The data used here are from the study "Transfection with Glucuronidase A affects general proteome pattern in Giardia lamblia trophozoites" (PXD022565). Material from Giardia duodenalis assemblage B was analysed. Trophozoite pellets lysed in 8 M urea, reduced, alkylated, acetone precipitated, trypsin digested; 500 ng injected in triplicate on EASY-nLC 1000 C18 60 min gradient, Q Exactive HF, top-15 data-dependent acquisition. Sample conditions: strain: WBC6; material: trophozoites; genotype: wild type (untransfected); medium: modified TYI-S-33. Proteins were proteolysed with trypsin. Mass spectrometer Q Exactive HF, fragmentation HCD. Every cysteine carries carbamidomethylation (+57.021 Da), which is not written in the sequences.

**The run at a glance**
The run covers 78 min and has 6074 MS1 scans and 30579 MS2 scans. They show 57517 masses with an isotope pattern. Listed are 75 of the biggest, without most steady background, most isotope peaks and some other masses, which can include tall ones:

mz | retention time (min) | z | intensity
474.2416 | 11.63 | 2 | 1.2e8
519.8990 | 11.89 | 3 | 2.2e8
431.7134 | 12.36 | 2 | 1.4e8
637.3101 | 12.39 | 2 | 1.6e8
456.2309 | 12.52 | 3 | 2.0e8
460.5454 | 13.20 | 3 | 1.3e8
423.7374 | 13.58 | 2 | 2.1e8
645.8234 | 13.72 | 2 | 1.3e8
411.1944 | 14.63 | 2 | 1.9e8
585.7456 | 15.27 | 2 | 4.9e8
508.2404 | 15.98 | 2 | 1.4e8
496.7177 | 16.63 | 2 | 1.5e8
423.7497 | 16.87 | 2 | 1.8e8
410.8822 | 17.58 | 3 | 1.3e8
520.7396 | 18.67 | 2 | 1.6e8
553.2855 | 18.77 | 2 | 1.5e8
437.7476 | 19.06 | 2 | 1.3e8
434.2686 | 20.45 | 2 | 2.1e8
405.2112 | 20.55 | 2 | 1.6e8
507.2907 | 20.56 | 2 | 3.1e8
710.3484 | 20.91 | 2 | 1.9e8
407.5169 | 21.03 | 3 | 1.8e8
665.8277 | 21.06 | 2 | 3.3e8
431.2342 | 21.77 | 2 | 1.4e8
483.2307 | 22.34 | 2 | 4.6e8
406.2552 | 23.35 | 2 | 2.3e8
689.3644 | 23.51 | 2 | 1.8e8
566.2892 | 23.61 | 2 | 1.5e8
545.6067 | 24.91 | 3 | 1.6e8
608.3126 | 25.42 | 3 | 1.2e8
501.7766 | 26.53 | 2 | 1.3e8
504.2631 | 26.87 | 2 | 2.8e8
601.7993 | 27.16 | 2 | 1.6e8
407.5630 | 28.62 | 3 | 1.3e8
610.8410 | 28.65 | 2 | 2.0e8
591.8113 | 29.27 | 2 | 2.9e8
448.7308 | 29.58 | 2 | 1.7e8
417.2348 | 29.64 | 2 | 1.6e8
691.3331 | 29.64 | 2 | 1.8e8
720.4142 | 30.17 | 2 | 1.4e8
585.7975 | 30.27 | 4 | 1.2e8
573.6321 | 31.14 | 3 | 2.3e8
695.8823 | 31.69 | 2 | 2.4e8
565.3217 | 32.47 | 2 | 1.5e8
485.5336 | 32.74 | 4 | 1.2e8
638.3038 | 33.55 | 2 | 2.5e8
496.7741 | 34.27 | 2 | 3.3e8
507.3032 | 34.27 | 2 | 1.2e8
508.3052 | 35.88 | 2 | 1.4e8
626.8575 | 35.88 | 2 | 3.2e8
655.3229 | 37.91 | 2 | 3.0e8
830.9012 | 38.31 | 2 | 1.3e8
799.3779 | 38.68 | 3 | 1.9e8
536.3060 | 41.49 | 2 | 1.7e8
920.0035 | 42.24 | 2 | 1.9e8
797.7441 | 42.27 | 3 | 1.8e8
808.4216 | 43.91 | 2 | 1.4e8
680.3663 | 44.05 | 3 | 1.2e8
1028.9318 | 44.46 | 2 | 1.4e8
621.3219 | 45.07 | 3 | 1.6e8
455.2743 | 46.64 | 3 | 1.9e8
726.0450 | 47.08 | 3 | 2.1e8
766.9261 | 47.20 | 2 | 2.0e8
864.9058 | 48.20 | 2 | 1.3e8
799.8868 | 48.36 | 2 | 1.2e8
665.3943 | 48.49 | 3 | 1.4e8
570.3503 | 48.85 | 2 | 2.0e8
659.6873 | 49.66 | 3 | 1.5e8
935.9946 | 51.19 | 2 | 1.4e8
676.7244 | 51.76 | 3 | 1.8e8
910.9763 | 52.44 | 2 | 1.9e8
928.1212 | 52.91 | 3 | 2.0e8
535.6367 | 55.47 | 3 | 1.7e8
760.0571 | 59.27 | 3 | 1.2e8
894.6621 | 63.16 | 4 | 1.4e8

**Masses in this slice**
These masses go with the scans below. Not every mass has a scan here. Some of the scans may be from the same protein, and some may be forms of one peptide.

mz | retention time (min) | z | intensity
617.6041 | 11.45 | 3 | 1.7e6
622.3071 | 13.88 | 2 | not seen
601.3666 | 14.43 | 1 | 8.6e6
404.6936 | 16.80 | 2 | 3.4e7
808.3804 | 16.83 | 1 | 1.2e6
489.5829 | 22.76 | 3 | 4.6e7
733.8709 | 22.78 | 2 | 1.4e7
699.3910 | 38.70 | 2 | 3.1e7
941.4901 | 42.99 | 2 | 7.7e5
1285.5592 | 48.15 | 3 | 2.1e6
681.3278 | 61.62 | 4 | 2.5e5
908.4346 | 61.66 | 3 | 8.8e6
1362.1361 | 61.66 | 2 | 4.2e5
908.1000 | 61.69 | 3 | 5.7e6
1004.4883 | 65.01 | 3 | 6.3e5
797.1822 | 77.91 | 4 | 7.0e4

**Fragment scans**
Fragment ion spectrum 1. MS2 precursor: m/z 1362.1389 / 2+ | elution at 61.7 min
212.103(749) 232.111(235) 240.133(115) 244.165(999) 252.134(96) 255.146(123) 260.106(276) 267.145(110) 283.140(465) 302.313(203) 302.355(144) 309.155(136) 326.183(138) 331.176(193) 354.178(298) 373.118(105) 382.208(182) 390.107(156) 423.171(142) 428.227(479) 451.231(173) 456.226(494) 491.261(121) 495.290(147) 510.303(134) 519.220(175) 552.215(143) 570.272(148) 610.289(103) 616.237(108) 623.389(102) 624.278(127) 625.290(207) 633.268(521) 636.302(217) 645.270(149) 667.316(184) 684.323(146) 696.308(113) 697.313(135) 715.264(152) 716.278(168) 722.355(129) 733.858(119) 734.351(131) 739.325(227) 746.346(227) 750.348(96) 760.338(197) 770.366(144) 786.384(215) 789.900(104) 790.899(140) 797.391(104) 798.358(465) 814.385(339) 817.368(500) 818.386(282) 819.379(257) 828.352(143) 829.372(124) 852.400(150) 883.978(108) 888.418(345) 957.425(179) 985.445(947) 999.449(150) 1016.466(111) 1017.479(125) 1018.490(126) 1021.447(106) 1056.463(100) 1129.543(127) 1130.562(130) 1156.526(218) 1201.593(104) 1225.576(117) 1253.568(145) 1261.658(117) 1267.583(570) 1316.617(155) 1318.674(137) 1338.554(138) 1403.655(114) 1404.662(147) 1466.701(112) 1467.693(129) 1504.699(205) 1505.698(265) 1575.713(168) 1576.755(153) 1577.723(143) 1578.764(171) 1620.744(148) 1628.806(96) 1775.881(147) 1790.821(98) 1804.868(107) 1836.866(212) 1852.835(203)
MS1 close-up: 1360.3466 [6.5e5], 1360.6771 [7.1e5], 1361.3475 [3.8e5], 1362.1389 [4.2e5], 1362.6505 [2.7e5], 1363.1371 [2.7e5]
Peptide call: WPDCIFQFEDFSNDTAFTLLKK at M+1
Assignment confidence: 0.30
Runners-up: WPDCIFQ(deam)FEDFSNDTAFTLLKK (prob. 0.25)
The 1 Da shift has two readings: isotope or deamidation.
Fragment ions for the first candidate: 1017.48 y17-NH3^2+; 1338.55 b10; 1628.81 y14; 1775.88 y15

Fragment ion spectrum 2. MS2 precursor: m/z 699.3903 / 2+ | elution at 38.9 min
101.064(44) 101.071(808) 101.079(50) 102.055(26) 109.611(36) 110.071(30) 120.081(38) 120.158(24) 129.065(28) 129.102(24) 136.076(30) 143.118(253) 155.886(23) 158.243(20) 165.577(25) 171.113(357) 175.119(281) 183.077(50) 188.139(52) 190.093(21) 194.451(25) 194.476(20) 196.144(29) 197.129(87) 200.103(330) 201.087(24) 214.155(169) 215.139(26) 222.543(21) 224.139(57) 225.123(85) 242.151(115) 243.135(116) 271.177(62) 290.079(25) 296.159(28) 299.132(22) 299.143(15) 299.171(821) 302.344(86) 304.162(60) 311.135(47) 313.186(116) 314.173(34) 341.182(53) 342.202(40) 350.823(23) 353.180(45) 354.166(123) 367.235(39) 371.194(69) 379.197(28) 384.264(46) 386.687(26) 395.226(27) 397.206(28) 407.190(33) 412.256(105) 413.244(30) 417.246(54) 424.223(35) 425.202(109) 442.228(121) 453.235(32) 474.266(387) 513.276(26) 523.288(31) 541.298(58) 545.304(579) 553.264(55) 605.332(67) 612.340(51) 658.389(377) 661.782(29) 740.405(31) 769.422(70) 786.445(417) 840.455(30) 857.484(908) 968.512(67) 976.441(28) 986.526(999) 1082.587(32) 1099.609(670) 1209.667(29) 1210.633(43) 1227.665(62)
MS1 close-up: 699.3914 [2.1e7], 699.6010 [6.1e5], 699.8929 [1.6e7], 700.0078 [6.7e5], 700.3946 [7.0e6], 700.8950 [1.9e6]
Peptide call: VAQLEAQIAGLER
Assignment confidence: 0.99
Runners-up: -
Fragment ions: 101.07 Q immonium; 102.06 E immonium; 129.07 int(AG); 143.12 a2; 171.11 b2; 175.12 y1; 183.08 int(EA-H2O); 200.10 int(AQ); 201.09 int(EA); 214.16 int(QL-CO); 215.14 int(LE-CO); 225.12 int(LE-H2O); 242.15 int(QL); 243.14 int(LE); 271.18 a3; 296.16 int(LEA-H2O); 299.17 b3; 304.16 y2; 313.19 int(AQL); 314.17 int(LEA); 353.18 int(QLE-H2O); 371.19 int(QLE); 384.26 a4; 395.23 b4-NH3; 412.26 b4; 417.25 y3; 442.23 int(AQLE); 474.27 y4; 523.29 b5-H2O; 541.30 b5; 545.30 y5; 605.33 y11-H2O^2+; 612.34 b6; 658.39 y6; 769.42 y7-NH3; 786.45 y7; 840.46 y8-NH3; 857.48 y8; 968.51 y9-H2O; 986.53 y9; 1082.59 y10-NH3; 1099.61 y10; 1209.67 y11-H2O; 1210.63 y11-NH3; 1227.67 y11

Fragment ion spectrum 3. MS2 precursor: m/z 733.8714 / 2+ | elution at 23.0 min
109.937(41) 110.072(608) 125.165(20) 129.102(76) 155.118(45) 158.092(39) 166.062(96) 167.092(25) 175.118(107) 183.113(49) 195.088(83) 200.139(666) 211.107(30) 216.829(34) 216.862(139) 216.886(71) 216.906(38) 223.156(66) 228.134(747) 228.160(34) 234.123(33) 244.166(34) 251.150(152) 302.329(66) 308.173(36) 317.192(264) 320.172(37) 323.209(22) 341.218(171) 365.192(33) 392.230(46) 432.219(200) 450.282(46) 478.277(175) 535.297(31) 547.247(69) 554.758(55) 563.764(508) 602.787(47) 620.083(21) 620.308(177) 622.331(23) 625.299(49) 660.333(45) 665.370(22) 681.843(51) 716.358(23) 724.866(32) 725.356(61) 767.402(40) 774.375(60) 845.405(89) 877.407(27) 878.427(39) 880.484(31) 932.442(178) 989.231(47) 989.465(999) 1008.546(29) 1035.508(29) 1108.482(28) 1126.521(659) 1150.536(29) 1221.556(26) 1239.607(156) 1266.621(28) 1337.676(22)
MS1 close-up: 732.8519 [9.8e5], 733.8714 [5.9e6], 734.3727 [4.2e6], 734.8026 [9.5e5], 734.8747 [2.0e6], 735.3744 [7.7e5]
Peptide call: NIIHGSANLDDAAR
Assignment confidence: 0.99
Runners-up: -
Fragment ions: 110.07 H immonium; 158.09 y1-NH3; 167.09 int(HG-CO); 175.12 y1; 195.09 int(HG); 200.14 a2; 211.11 b2-NH3; 223.16 int(IH-CO); 228.13 b2; 251.15 int(IH); 308.17 int(IHG); 317.19 y3; 323.21 b3-H2O; 341.22 b3; 432.22 y4; 450.28 a4; 478.28 b4; 535.30 b5; 547.25 y5; 554.76 y11-H2O^2+; 563.76 y11^2+; 602.79 b12-NH3^2+; 620.31 y12^2+; 622.33 b6; 660.33 y6; 724.87 precursor-H2O^2+; 725.36 precursor-NH3^2+; 774.38 y7; 845.41 y8; 932.44 y9; 989.47 y10; 1126.52 y11; 1150.54 b11; 1239.61 y12

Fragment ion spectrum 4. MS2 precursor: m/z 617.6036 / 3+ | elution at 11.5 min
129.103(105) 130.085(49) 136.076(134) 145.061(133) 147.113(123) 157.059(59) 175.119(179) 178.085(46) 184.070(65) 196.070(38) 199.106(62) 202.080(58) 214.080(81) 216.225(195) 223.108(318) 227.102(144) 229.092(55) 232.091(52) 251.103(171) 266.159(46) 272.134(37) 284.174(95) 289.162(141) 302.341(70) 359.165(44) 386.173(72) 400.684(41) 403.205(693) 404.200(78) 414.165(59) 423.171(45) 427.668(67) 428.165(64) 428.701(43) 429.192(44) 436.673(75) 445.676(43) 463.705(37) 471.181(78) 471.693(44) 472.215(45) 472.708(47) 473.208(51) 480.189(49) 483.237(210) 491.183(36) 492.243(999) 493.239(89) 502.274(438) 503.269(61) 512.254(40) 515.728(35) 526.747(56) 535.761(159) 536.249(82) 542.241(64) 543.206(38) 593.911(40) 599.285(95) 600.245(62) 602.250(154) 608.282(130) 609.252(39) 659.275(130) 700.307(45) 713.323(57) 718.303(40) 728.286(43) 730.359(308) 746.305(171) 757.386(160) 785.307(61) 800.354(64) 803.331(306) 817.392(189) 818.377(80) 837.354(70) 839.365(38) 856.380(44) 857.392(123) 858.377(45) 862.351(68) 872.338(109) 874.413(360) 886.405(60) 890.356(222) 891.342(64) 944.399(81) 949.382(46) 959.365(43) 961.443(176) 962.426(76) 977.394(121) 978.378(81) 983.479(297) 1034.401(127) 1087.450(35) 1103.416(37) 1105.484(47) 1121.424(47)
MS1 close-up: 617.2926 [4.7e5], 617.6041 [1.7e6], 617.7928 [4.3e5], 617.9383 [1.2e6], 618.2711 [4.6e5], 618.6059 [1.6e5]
Peptide call: SDRNEGSGSSGSNNVNNR
Assignment confidence: 0.99
Runners-up: -
Fragment ions: 145.06 int(GS); 175.12 y1; 184.07 int(SN-H2O); 202.08 int(SN); 214.08 int(SGS-H2O); 229.09 int(NN); 232.09 int(SGS); 272.13 y2-NH3; 289.16 y2; 359.17 b3; 386.17 y3-NH3; 400.68 y7-NH3^2+; 403.21 y3; 428.70 y8-H2O^2+; 429.19 y8-NH3^2+; 436.67 b9-H2O^2+; 445.68 b9^2+; 472.22 y9-H2O^2+; 472.71 y9-NH3^2+; 473.21 b4; 480.19 b10-H2O^2+; 502.27 y4; 515.73 y10-H2O^2+; 599.29 y5-NH3; 602.25 b5; 609.25 b13-H2O^2+; 659.28 b6; 713.32 y6-NH3; 728.29 b7-H2O; 730.36 y6; 746.31 b7; 785.31 b8-H2O; 800.35 y7-NH3; 803.33 b8; 817.39 y7; 857.39 y8-NH3; 872.34 b9-H2O; 874.41 y8; 890.36 b9; 959.37 b10-H2O; 961.44 y9; 977.39 b10; 1034.40 b11; 1103.42 b12-H2O; 1105.48 y11; 1121.42 b12

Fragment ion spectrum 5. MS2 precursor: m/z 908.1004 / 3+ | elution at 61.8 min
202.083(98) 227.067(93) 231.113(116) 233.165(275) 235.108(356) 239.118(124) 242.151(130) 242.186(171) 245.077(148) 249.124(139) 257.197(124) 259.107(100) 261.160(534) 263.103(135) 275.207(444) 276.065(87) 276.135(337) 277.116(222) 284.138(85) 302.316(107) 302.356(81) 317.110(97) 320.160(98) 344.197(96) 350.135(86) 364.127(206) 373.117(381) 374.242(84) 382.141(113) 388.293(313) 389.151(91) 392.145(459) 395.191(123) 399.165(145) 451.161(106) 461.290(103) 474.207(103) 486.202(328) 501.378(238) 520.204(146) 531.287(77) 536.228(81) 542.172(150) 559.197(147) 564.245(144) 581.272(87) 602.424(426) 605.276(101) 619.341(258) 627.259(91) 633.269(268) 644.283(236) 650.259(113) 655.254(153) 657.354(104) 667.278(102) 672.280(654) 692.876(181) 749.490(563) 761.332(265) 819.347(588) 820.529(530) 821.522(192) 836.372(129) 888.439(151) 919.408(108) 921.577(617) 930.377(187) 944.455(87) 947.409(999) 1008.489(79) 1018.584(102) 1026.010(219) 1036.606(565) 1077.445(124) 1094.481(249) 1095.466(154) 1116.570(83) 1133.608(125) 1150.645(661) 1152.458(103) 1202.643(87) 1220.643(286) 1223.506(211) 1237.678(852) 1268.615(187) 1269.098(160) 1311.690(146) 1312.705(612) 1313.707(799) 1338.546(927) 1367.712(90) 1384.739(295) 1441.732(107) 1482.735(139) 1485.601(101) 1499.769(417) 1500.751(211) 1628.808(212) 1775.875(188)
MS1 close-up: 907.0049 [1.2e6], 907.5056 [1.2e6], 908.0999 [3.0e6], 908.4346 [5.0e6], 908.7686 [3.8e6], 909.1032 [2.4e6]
Peptide call: WPDCIFQFEDFSNDTAFTLLKK
Assignment confidence: 0.99
Runners-up: -
Fragment ions: 202.08 int(SN); 227.07 int(ED-H2O); 231.11 int(FT-H2O); 233.17 int(IF-CO); 235.11 int(FS); 242.19 int(LK); 245.08 int(ED); 249.12 int(FT); 257.20 y2-H2O; 259.11 int(FE-H2O); 261.16 int(IF); 263.10 int(DF); 275.21 y2; 276.07 int(DC); 276.14 int(FQ); 277.12 int(FE); 284.14 b2; 317.11 int(SND); 320.16 int(TAF); 350.14 int(DFS); 373.12 int(PDC); 388.29 y3; 389.15 int(DCI); 392.15 int(FED); 399.17 b3; 461.29 y8^2+; 486.20 int(PDCI); 501.38 y4; 520.20 int(QFED); 559.20 b4; 602.42 y5; 619.34 y11^2+; 633.27 int(PDCIF); 644.28 a5; 672.28 b5; 692.88 y12^2+; 749.49 y6; 761.33 int(PDCIFQ); 819.35 b6; 820.53 y7; 888.44 y15^2+; 919.41 a7; 921.58 y8; 930.38 b7-NH3; 947.41 b7; 1018.58 y9-H2O; 1026.01 y17^2+; 1036.61 y9; 1077.45 b8-NH3; 1094.48 b8; 1133.61 y10-NH3; 1150.65 y10; 1220.64 y11-NH3; 1223.51 b9; 1237.68 y11; 1268.62 y21^2+; 1338.55 b10; 1367.71 y12-NH3; 1384.74 y12; 1482.74 y13-NH3; 1485.60 b11; 1499.77 y13; 1628.81 y14; 1775.88 y15

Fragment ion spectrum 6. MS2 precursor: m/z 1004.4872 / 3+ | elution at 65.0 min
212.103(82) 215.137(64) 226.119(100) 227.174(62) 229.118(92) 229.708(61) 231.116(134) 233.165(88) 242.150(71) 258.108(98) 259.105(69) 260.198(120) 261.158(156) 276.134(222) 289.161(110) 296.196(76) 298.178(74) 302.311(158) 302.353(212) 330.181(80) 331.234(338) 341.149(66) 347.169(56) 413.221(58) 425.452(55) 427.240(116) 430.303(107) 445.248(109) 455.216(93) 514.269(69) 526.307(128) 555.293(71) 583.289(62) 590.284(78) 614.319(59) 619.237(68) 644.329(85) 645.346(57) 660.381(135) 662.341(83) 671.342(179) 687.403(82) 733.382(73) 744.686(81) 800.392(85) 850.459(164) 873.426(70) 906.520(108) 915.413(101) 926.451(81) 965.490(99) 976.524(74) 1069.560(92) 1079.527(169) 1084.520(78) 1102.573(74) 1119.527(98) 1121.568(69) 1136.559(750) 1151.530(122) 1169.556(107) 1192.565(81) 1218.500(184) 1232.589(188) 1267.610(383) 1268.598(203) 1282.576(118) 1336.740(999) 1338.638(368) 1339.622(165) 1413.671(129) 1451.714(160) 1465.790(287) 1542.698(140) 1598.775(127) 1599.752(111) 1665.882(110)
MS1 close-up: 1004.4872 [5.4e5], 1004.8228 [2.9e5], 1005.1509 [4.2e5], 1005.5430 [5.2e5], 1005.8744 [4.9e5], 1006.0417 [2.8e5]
Peptide call: FQTTLAAGEYSMLFLAMGNDYQEVAIK
Assignment confidence: 0.99
Runners-up: -
Fragment ions: 258.11 int(AGE); 259.11 b2-NH3; 260.20 y2; 276.13 b2; 331.23 y3; 430.30 y4; 644.33 b6-H2O; 662.34 b6; 687.40 y6; 733.38 b7; 850.46 y7; 965.49 y8; 1079.53 y9; 1119.53 y10-NH3; 1136.56 y10; 1151.53 b11-H2O; 1169.56 b11; 1267.61 y11; 1282.58 b12-H2O; 1338.64 y12; 1413.67 b13; 1451.71 y13; 1598.78 y14
Further peaks fit a co-eluting peptide: MVITVEPGLYFVPGFLAR, 2+, precursor 1005.05. Ions: 231.12 b2; 445.25 b4; 660.38 y6; 906.52 y8; 1336.74 y12; 1465.79 y13

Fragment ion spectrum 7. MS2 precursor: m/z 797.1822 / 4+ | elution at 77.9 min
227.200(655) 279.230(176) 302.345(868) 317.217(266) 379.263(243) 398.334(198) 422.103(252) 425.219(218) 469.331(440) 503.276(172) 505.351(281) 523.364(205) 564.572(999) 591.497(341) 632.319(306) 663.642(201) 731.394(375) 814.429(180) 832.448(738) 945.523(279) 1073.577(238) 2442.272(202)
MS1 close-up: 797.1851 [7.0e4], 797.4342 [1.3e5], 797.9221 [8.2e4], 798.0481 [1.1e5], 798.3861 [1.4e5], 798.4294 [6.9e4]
Peptide call: GVVTFHIVSETKPSITISNTGAITVEADGIK at M+1
Assignment confidence: 0.55
Runners-up: -
Fragment ions: 317.22 y3; 503.28 y5; 632.32 y6; 731.39 y7; 814.43 y8-H2O; 832.45 y8; 945.52 y9; 1073.58 y11

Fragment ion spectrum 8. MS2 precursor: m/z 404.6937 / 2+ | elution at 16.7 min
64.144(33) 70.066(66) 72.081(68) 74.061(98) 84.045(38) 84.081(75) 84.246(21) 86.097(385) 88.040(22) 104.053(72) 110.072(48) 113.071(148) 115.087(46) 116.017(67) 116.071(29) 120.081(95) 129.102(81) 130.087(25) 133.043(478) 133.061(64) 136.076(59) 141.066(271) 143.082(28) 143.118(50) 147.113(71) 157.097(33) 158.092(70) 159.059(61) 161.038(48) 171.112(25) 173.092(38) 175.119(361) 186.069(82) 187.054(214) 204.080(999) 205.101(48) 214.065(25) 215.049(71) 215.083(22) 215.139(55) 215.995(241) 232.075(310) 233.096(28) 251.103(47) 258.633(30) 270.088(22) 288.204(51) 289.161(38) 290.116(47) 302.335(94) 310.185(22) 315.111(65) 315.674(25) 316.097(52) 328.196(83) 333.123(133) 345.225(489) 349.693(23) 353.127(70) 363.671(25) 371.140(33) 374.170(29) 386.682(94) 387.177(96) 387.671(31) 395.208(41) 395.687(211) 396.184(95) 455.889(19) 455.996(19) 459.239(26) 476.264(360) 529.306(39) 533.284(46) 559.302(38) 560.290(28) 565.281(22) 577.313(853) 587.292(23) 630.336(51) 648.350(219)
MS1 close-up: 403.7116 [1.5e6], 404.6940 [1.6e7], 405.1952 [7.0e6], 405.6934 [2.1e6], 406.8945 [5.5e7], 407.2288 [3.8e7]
Peptide call: CATMGIR
Assignment confidence: 0.99
Runners-up: -
Fragment ions: 74.06 T immonium; 86.10 L/I immonium; 104.05 M immonium; 133.04 a1; 143.12 int(GI-CO); 158.09 y1-NH3; 171.11 int(GI); 173.09 int(AT); 175.12 y1; 204.08 a2; 205.10 int(TM-CO); 214.07 b2-H2O; 215.08 int(TM-H2O); 232.08 b2; 233.10 int(TM); 288.20 y2; 289.16 y5^2+; 290.12 int(TMG); 315.11 b3-H2O; 315.67 y6-H2O^2+; 328.20 y3-NH3; 333.12 b3; 345.23 y3; 395.69 precursor-H2O^2+; 396.18 precursor-NH3^2+; 459.24 y4-NH3; 476.26 y4; 559.30 y5-H2O; 560.29 y5-NH3; 577.31 y5; 630.34 y6-H2O; 648.35 y6

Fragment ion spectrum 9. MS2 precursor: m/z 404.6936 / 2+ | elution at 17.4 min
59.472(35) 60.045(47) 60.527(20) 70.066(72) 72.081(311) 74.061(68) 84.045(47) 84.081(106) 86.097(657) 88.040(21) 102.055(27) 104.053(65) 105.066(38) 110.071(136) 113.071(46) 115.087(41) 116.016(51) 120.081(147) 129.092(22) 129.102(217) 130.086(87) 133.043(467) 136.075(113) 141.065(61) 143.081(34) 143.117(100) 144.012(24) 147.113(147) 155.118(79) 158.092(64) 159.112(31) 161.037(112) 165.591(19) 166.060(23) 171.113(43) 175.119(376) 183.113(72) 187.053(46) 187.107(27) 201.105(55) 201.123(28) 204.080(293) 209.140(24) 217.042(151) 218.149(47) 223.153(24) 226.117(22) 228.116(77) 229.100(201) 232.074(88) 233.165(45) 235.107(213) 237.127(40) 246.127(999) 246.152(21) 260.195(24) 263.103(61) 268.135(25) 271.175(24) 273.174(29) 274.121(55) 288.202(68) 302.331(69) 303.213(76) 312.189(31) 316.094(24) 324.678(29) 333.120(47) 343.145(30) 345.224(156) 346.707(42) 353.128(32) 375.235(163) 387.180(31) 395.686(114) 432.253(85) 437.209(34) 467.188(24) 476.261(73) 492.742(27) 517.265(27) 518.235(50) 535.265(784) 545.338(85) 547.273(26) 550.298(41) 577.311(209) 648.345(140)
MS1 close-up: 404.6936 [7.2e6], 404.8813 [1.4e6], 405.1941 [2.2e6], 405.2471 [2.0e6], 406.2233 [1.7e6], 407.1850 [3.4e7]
Same precursor as scan 8. The peaks in common include that scan's b2, b3, y1, y2, y3, y4, y5 and y6.
Peptide call: CATMGIR
Assignment confidence: 0.99
Runners-up: -
Fragment ions: 74.06 T immonium; 86.10 L/I immonium; 104.05 M immonium; 133.04 a1; 158.09 y1-NH3; 175.12 y1; 204.08 a2; 232.07 b2; 271.18 y2-NH3; 288.20 y2; 324.68 y6^2+; 333.12 b3; 345.22 y3; 395.69 precursor-H2O^2+; 476.26 y4; 577.31 y5; 648.35 y6

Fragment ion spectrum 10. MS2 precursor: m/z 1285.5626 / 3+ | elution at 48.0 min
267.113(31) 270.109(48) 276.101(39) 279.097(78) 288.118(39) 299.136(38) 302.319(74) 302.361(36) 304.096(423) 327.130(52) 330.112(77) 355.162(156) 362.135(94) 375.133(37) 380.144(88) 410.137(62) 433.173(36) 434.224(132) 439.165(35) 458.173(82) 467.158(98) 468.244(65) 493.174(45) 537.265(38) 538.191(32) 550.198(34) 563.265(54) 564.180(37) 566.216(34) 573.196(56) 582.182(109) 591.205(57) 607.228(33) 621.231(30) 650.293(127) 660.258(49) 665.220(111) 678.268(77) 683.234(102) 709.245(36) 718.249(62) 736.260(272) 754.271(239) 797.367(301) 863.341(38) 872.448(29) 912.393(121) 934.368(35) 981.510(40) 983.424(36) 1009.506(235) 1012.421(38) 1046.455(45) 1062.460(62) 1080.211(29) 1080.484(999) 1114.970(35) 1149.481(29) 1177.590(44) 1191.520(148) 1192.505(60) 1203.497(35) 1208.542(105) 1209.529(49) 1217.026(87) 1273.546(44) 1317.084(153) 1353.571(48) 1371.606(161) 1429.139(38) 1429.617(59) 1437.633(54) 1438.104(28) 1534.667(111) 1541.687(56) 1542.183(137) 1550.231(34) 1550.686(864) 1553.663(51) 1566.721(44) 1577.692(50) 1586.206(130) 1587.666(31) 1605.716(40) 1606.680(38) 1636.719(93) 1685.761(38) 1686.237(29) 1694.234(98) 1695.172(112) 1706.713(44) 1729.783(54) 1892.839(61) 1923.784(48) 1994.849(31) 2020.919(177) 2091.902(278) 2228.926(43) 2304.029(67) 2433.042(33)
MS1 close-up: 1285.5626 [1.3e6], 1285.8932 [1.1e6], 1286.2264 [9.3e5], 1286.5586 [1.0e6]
Peptide call: DGMYDTAPEQLSLGFHPAGCTAYYQPADFSESEAK at M+1
Assignment confidence: 0.99
Runners-up: -
Fragment ions: 270.11 int(DTA-H2O); 276.10 a3; 279.10 int(YD); 288.12 int(DTA); 304.10 b3; 355.16 int(PEQ); 362.14 int(YDT-H2O); 380.14 int(YDT); 410.14 int(MYD); 434.22 y4; 439.17 a4; 467.16 b4; 468.24 int(PEQL); 563.27 y5; 564.18 b5-H2O; 582.18 b5; 650.29 y6; 665.22 b6-H2O; 683.23 b6; 736.26 b7-H2O; 754.27 b7; 797.37 y7; 912.39 y8; 983.42 y9; 1046.46 y19^2+; 1062.46 y10-H2O; 1080.48 y10; 1114.97 y20^2+; 1191.52 y11-NH3; 1203.50 b11-H2O; 1208.54 y11; 1217.03 y22^2+; 1273.55 y23^2+; 1317.08 y24^2+; 1353.57 y12-H2O; 1371.61 y12; 1429.14 y26-NH3^2+; 1437.63 y26^2+; 1534.67 y13; 1541.69 y28-H2O^2+; 1542.18 y28-NH3^2+; 1550.69 y28^2+; 1577.69 y29-NH3^2+; 1586.21 y29^2+; 1587.67 y14-H2O; 1605.72 y14; 1636.72 y30^2+; 1685.76 y31-NH3^2+; 1694.23 y31^2+; 1923.78 y17; 1994.85 y18; 2091.90 y19; 2228.93 y20; 2433.04 y22

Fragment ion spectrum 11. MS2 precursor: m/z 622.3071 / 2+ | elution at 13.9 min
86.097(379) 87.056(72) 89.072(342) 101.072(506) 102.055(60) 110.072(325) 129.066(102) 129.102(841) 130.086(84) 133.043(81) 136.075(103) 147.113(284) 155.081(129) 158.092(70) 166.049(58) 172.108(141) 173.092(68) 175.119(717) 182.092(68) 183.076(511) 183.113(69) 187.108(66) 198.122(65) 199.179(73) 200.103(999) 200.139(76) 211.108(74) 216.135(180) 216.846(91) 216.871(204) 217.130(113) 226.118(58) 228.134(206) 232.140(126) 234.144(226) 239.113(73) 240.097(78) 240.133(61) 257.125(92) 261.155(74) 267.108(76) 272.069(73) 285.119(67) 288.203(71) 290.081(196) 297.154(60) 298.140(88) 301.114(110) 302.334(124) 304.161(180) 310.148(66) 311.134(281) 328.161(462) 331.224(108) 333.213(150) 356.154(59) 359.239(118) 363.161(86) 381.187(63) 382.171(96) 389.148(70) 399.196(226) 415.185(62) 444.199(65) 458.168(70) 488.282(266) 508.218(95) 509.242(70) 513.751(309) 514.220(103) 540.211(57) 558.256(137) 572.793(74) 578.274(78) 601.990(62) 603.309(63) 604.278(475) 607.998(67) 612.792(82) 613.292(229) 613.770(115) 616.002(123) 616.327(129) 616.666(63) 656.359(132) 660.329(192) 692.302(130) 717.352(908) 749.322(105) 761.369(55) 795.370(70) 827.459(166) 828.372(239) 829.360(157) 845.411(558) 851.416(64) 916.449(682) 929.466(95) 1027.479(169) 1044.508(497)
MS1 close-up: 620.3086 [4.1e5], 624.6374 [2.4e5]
Peptide call: AQQAQGGDEAIR
Assignment confidence: 0.99
Runners-up: -
Fragment ions: 86.10 L/I immonium; 101.07 Q immonium; 102.06 E immonium; 158.09 y1-NH3; 172.11 a2; 175.12 y1; 182.09 b2-H2O; 183.08 b2-NH3; 200.10 b2; 257.13 int(QQ); 288.20 y2; 310.15 b3-H2O; 311.13 b3-NH3; 328.16 b3; 359.24 y3; 381.19 b4-H2O; 382.17 b4-NH3; 399.20 b4; 488.28 y4; 509.24 b5-H2O; 513.75 y10-H2O^2+; 578.27 y11-NH3^2+; 603.31 y5; 660.33 y6; 717.35 y7; 845.41 y8; 916.45 y9; 1027.48 y10-NH3; 1044.51 y10

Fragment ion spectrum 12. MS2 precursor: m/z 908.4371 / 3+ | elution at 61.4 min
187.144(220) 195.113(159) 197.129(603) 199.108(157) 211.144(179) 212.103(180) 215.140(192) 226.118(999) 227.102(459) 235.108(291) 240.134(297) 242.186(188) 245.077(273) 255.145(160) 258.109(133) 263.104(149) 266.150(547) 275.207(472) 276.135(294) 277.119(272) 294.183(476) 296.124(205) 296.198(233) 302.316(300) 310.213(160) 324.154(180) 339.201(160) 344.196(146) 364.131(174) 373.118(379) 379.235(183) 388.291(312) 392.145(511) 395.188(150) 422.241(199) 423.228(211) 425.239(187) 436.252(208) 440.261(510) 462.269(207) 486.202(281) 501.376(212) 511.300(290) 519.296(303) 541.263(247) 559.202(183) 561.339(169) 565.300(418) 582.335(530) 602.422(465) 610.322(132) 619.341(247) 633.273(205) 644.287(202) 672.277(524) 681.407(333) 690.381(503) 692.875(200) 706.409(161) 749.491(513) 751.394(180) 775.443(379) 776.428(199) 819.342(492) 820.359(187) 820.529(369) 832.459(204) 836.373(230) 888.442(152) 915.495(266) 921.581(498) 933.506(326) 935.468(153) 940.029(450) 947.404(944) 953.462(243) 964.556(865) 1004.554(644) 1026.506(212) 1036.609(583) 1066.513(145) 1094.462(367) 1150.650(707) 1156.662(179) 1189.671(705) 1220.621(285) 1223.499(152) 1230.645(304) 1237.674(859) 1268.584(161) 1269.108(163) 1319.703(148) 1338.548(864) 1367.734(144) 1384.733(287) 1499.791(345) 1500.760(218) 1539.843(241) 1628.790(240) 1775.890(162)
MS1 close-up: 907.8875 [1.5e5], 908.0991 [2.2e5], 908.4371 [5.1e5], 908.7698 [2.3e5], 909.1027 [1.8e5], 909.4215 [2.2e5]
Peptide call: WPDCIFQFEDFSNDTAFTLLKK at M+1
Assignment confidence: 0.98
Runners-up: -
Fragment ions: 275.21 y2; 373.12 int(PDC); 388.29 y3; 392.15 int(FED); 486.20 int(PDCI); 501.38 y4; 559.20 b4; 602.42 y5; 619.34 y11^2+; 644.29 a5; 672.28 b5; 692.88 y12^2+; 749.49 y6; 819.34 b6; 820.53 y7; 888.44 y15^2+; 921.58 y8; 947.40 b7; 1036.61 y9; 1094.46 b8; 1150.65 y10; 1223.50 b9; 1237.67 y11; 1268.58 y21^2+; 1338.55 b10; 1367.73 y12-NH3; 1384.73 y12; 1499.79 y13; 1628.79 y14; 1775.89 y15

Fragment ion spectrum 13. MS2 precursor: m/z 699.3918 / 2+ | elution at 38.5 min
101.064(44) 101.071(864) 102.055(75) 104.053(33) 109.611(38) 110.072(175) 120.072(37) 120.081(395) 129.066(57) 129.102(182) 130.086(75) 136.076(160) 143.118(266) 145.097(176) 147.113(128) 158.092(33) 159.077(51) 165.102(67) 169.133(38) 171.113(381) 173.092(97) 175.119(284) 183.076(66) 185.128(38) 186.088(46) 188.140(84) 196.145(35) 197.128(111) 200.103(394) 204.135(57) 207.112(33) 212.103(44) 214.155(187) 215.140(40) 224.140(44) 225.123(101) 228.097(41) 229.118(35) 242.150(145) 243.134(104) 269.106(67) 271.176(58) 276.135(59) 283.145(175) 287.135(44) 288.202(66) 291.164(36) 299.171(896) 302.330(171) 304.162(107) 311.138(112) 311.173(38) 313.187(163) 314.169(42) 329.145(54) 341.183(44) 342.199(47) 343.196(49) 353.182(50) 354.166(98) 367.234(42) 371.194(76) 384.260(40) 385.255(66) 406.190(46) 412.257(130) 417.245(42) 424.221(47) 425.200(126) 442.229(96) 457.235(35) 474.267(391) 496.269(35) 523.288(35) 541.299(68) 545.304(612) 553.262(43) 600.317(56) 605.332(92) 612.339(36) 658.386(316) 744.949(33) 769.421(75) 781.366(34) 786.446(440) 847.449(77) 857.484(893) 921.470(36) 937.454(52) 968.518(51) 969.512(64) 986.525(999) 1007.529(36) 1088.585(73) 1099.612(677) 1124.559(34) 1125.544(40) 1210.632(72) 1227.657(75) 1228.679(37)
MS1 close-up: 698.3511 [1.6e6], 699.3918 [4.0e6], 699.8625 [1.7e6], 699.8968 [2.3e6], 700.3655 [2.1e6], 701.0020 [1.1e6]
The same precursor as scan 2 and at about the same time. Shared peaks include that scan's y3, y4, y5, y6, y7, y8, y9 and y10.
Peptide call: VAQLEAQIAGLER
Assignment confidence: 0.99
Runners-up: -
Fragment ions: 101.07 Q immonium; 102.06 E immonium; 129.07 int(AG); 143.12 a2; 158.09 y1-NH3; 171.11 b2; 175.12 y1; 185.13 int(IA); 200.10 int(AQ); 214.16 int(QL-CO); 215.14 int(LE-CO); 225.12 int(LE-H2O); 242.15 int(QL); 243.13 int(LE); 271.18 a3; 287.14 y2-NH3; 299.17 b3; 304.16 y2; 311.14 int(EAQ-H2O); 313.19 int(AQL); 314.17 int(LEA); 329.15 int(EAQ); 353.18 int(QLE-H2O); 371.19 int(QLE); 384.26 a4; 412.26 b4; 417.25 y3; 442.23 int(AQLE); 474.27 y4; 523.29 b5-H2O; 541.30 b5; 545.30 y5; 605.33 y11-H2O^2+; 612.34 b6; 658.39 y6; 769.42 y7-NH3; 786.45 y7; 857.48 y8; 968.52 y9-H2O; 986.53 y9; 1099.61 y10; 1210.63 y11-NH3

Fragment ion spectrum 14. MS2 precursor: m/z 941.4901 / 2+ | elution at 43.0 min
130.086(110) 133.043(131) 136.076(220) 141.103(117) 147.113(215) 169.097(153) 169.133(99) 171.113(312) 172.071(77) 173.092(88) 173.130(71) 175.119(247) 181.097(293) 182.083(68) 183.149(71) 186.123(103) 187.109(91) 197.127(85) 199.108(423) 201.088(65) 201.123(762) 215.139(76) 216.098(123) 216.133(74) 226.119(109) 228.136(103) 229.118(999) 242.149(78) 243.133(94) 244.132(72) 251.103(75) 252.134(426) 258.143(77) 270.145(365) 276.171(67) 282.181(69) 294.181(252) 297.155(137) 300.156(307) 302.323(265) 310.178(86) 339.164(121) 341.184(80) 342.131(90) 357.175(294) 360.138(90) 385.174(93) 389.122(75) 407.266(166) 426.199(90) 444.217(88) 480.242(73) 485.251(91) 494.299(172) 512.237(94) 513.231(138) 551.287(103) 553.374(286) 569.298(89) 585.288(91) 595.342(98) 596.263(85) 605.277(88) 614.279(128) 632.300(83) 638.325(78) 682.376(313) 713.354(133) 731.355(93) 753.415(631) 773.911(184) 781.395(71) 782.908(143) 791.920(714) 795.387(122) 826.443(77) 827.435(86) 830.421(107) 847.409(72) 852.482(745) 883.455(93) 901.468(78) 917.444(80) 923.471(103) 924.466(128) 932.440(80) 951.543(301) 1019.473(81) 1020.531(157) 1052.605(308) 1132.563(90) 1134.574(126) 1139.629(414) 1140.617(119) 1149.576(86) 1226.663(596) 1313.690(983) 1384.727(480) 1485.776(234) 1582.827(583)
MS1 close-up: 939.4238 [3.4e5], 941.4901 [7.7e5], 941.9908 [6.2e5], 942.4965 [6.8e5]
Peptide call: DLAPTASSSTVVASTSLFK
Assignment confidence: 0.99
Runners-up: -
Fragment ions: 130.09 y1-NH3; 141.10 int(AP-CO); 147.11 y1; 169.10 int(AP); 171.11 int(VA); 173.09 int(TA); 181.10 int(PT-H2O); 199.11 int(PT); 201.12 a2; 229.12 b2; 252.13 int(APT-H2O); 258.14 int(VAS); 270.15 int(APT); 276.17 y2-H2O; 282.18 int(LAP); 294.18 y2; 300.16 b3; 341.18 int(APTA); 357.18 int(PTAS); 407.27 y3; 480.24 b5-H2O; 494.30 y4; 551.29 b6-H2O; 569.30 b6; 595.34 y5; 682.38 y6; 753.42 y7; 782.91 y16-H2O^2+; 791.92 y16^2+; 827.44 y17^2+; 852.48 y8; 951.54 y9; 1052.61 y10; 1139.63 y11; 1226.66 y12; 1313.69 y13; 1384.73 y14; 1485.78 y15; 1582.83 y16

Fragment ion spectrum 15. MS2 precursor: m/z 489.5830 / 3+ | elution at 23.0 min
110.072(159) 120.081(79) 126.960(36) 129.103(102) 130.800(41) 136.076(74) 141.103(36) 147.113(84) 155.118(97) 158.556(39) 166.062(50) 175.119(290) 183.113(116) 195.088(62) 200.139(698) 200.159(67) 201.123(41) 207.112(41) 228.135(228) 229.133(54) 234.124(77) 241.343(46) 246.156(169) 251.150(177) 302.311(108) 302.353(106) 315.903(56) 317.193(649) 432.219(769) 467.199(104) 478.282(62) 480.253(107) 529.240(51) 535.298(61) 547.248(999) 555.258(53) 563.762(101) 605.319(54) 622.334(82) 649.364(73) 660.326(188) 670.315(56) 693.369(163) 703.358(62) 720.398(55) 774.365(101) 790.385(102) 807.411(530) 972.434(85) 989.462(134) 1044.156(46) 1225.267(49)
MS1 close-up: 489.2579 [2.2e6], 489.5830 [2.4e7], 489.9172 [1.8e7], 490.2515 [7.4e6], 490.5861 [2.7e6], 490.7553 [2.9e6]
Same neutral mass as scan 3, at another charge and at about the same time. The peaks in common include scan 3's y1, y3, y4, y5, y6, y7, y10 and y11^2+.
Peptide call: NIIHGSANLDDAAR
Assignment confidence: 0.99
Runners-up: -
Fragment ions: 110.07 H immonium; 175.12 y1; 195.09 int(HG); 200.14 a2; 228.14 b2; 229.13 y2-NH3; 246.16 y2; 251.15 int(IH); 317.19 y3; 432.22 y4; 478.28 b4; 529.24 y5-H2O; 535.30 b5; 547.25 y5; 555.26 y11-NH3^2+; 563.76 y11^2+; 622.33 b6; 660.33 y6; 693.37 b7; 774.37 y7; 790.39 b8-NH3; 807.41 b8; 972.43 y10-NH3; 989.46 y10

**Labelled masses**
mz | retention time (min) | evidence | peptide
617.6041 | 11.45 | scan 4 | SDRNEGSGSSGSNNVNNR
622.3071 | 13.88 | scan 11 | AQQAQGGDEAIR
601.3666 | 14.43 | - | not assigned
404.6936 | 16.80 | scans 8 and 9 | CATMGIR
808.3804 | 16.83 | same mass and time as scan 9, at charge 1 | CATMGIR
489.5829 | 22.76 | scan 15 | NIIHGSANLDDAAR
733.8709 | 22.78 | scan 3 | NIIHGSANLDDAAR
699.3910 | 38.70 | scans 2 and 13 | VAQLEAQIAGLER
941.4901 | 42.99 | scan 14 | DLAPTASSSTVVASTSLFK
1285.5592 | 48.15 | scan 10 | DGMYDTAPEQLSLGFHPAGCTAYYQPADFSESEAK at M+1
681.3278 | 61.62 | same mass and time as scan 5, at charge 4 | WPDCIFQFEDFSNDTAFTLLKK
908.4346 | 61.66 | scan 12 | WPDCIFQFEDFSNDTAFTLLKK at M+1
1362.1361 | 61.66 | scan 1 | WPDCIFQFEDFSNDTAFTLLKK at M+1 (only a guess)
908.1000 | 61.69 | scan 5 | WPDCIFQFEDFSNDTAFTLLKK
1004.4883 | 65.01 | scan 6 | FQTTLAAGEYSMLFLAMGNDYQEVAIK
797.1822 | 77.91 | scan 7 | GVVTFHIVSETKPSITISNTGAITVEADGIK at M+1 (uncertain)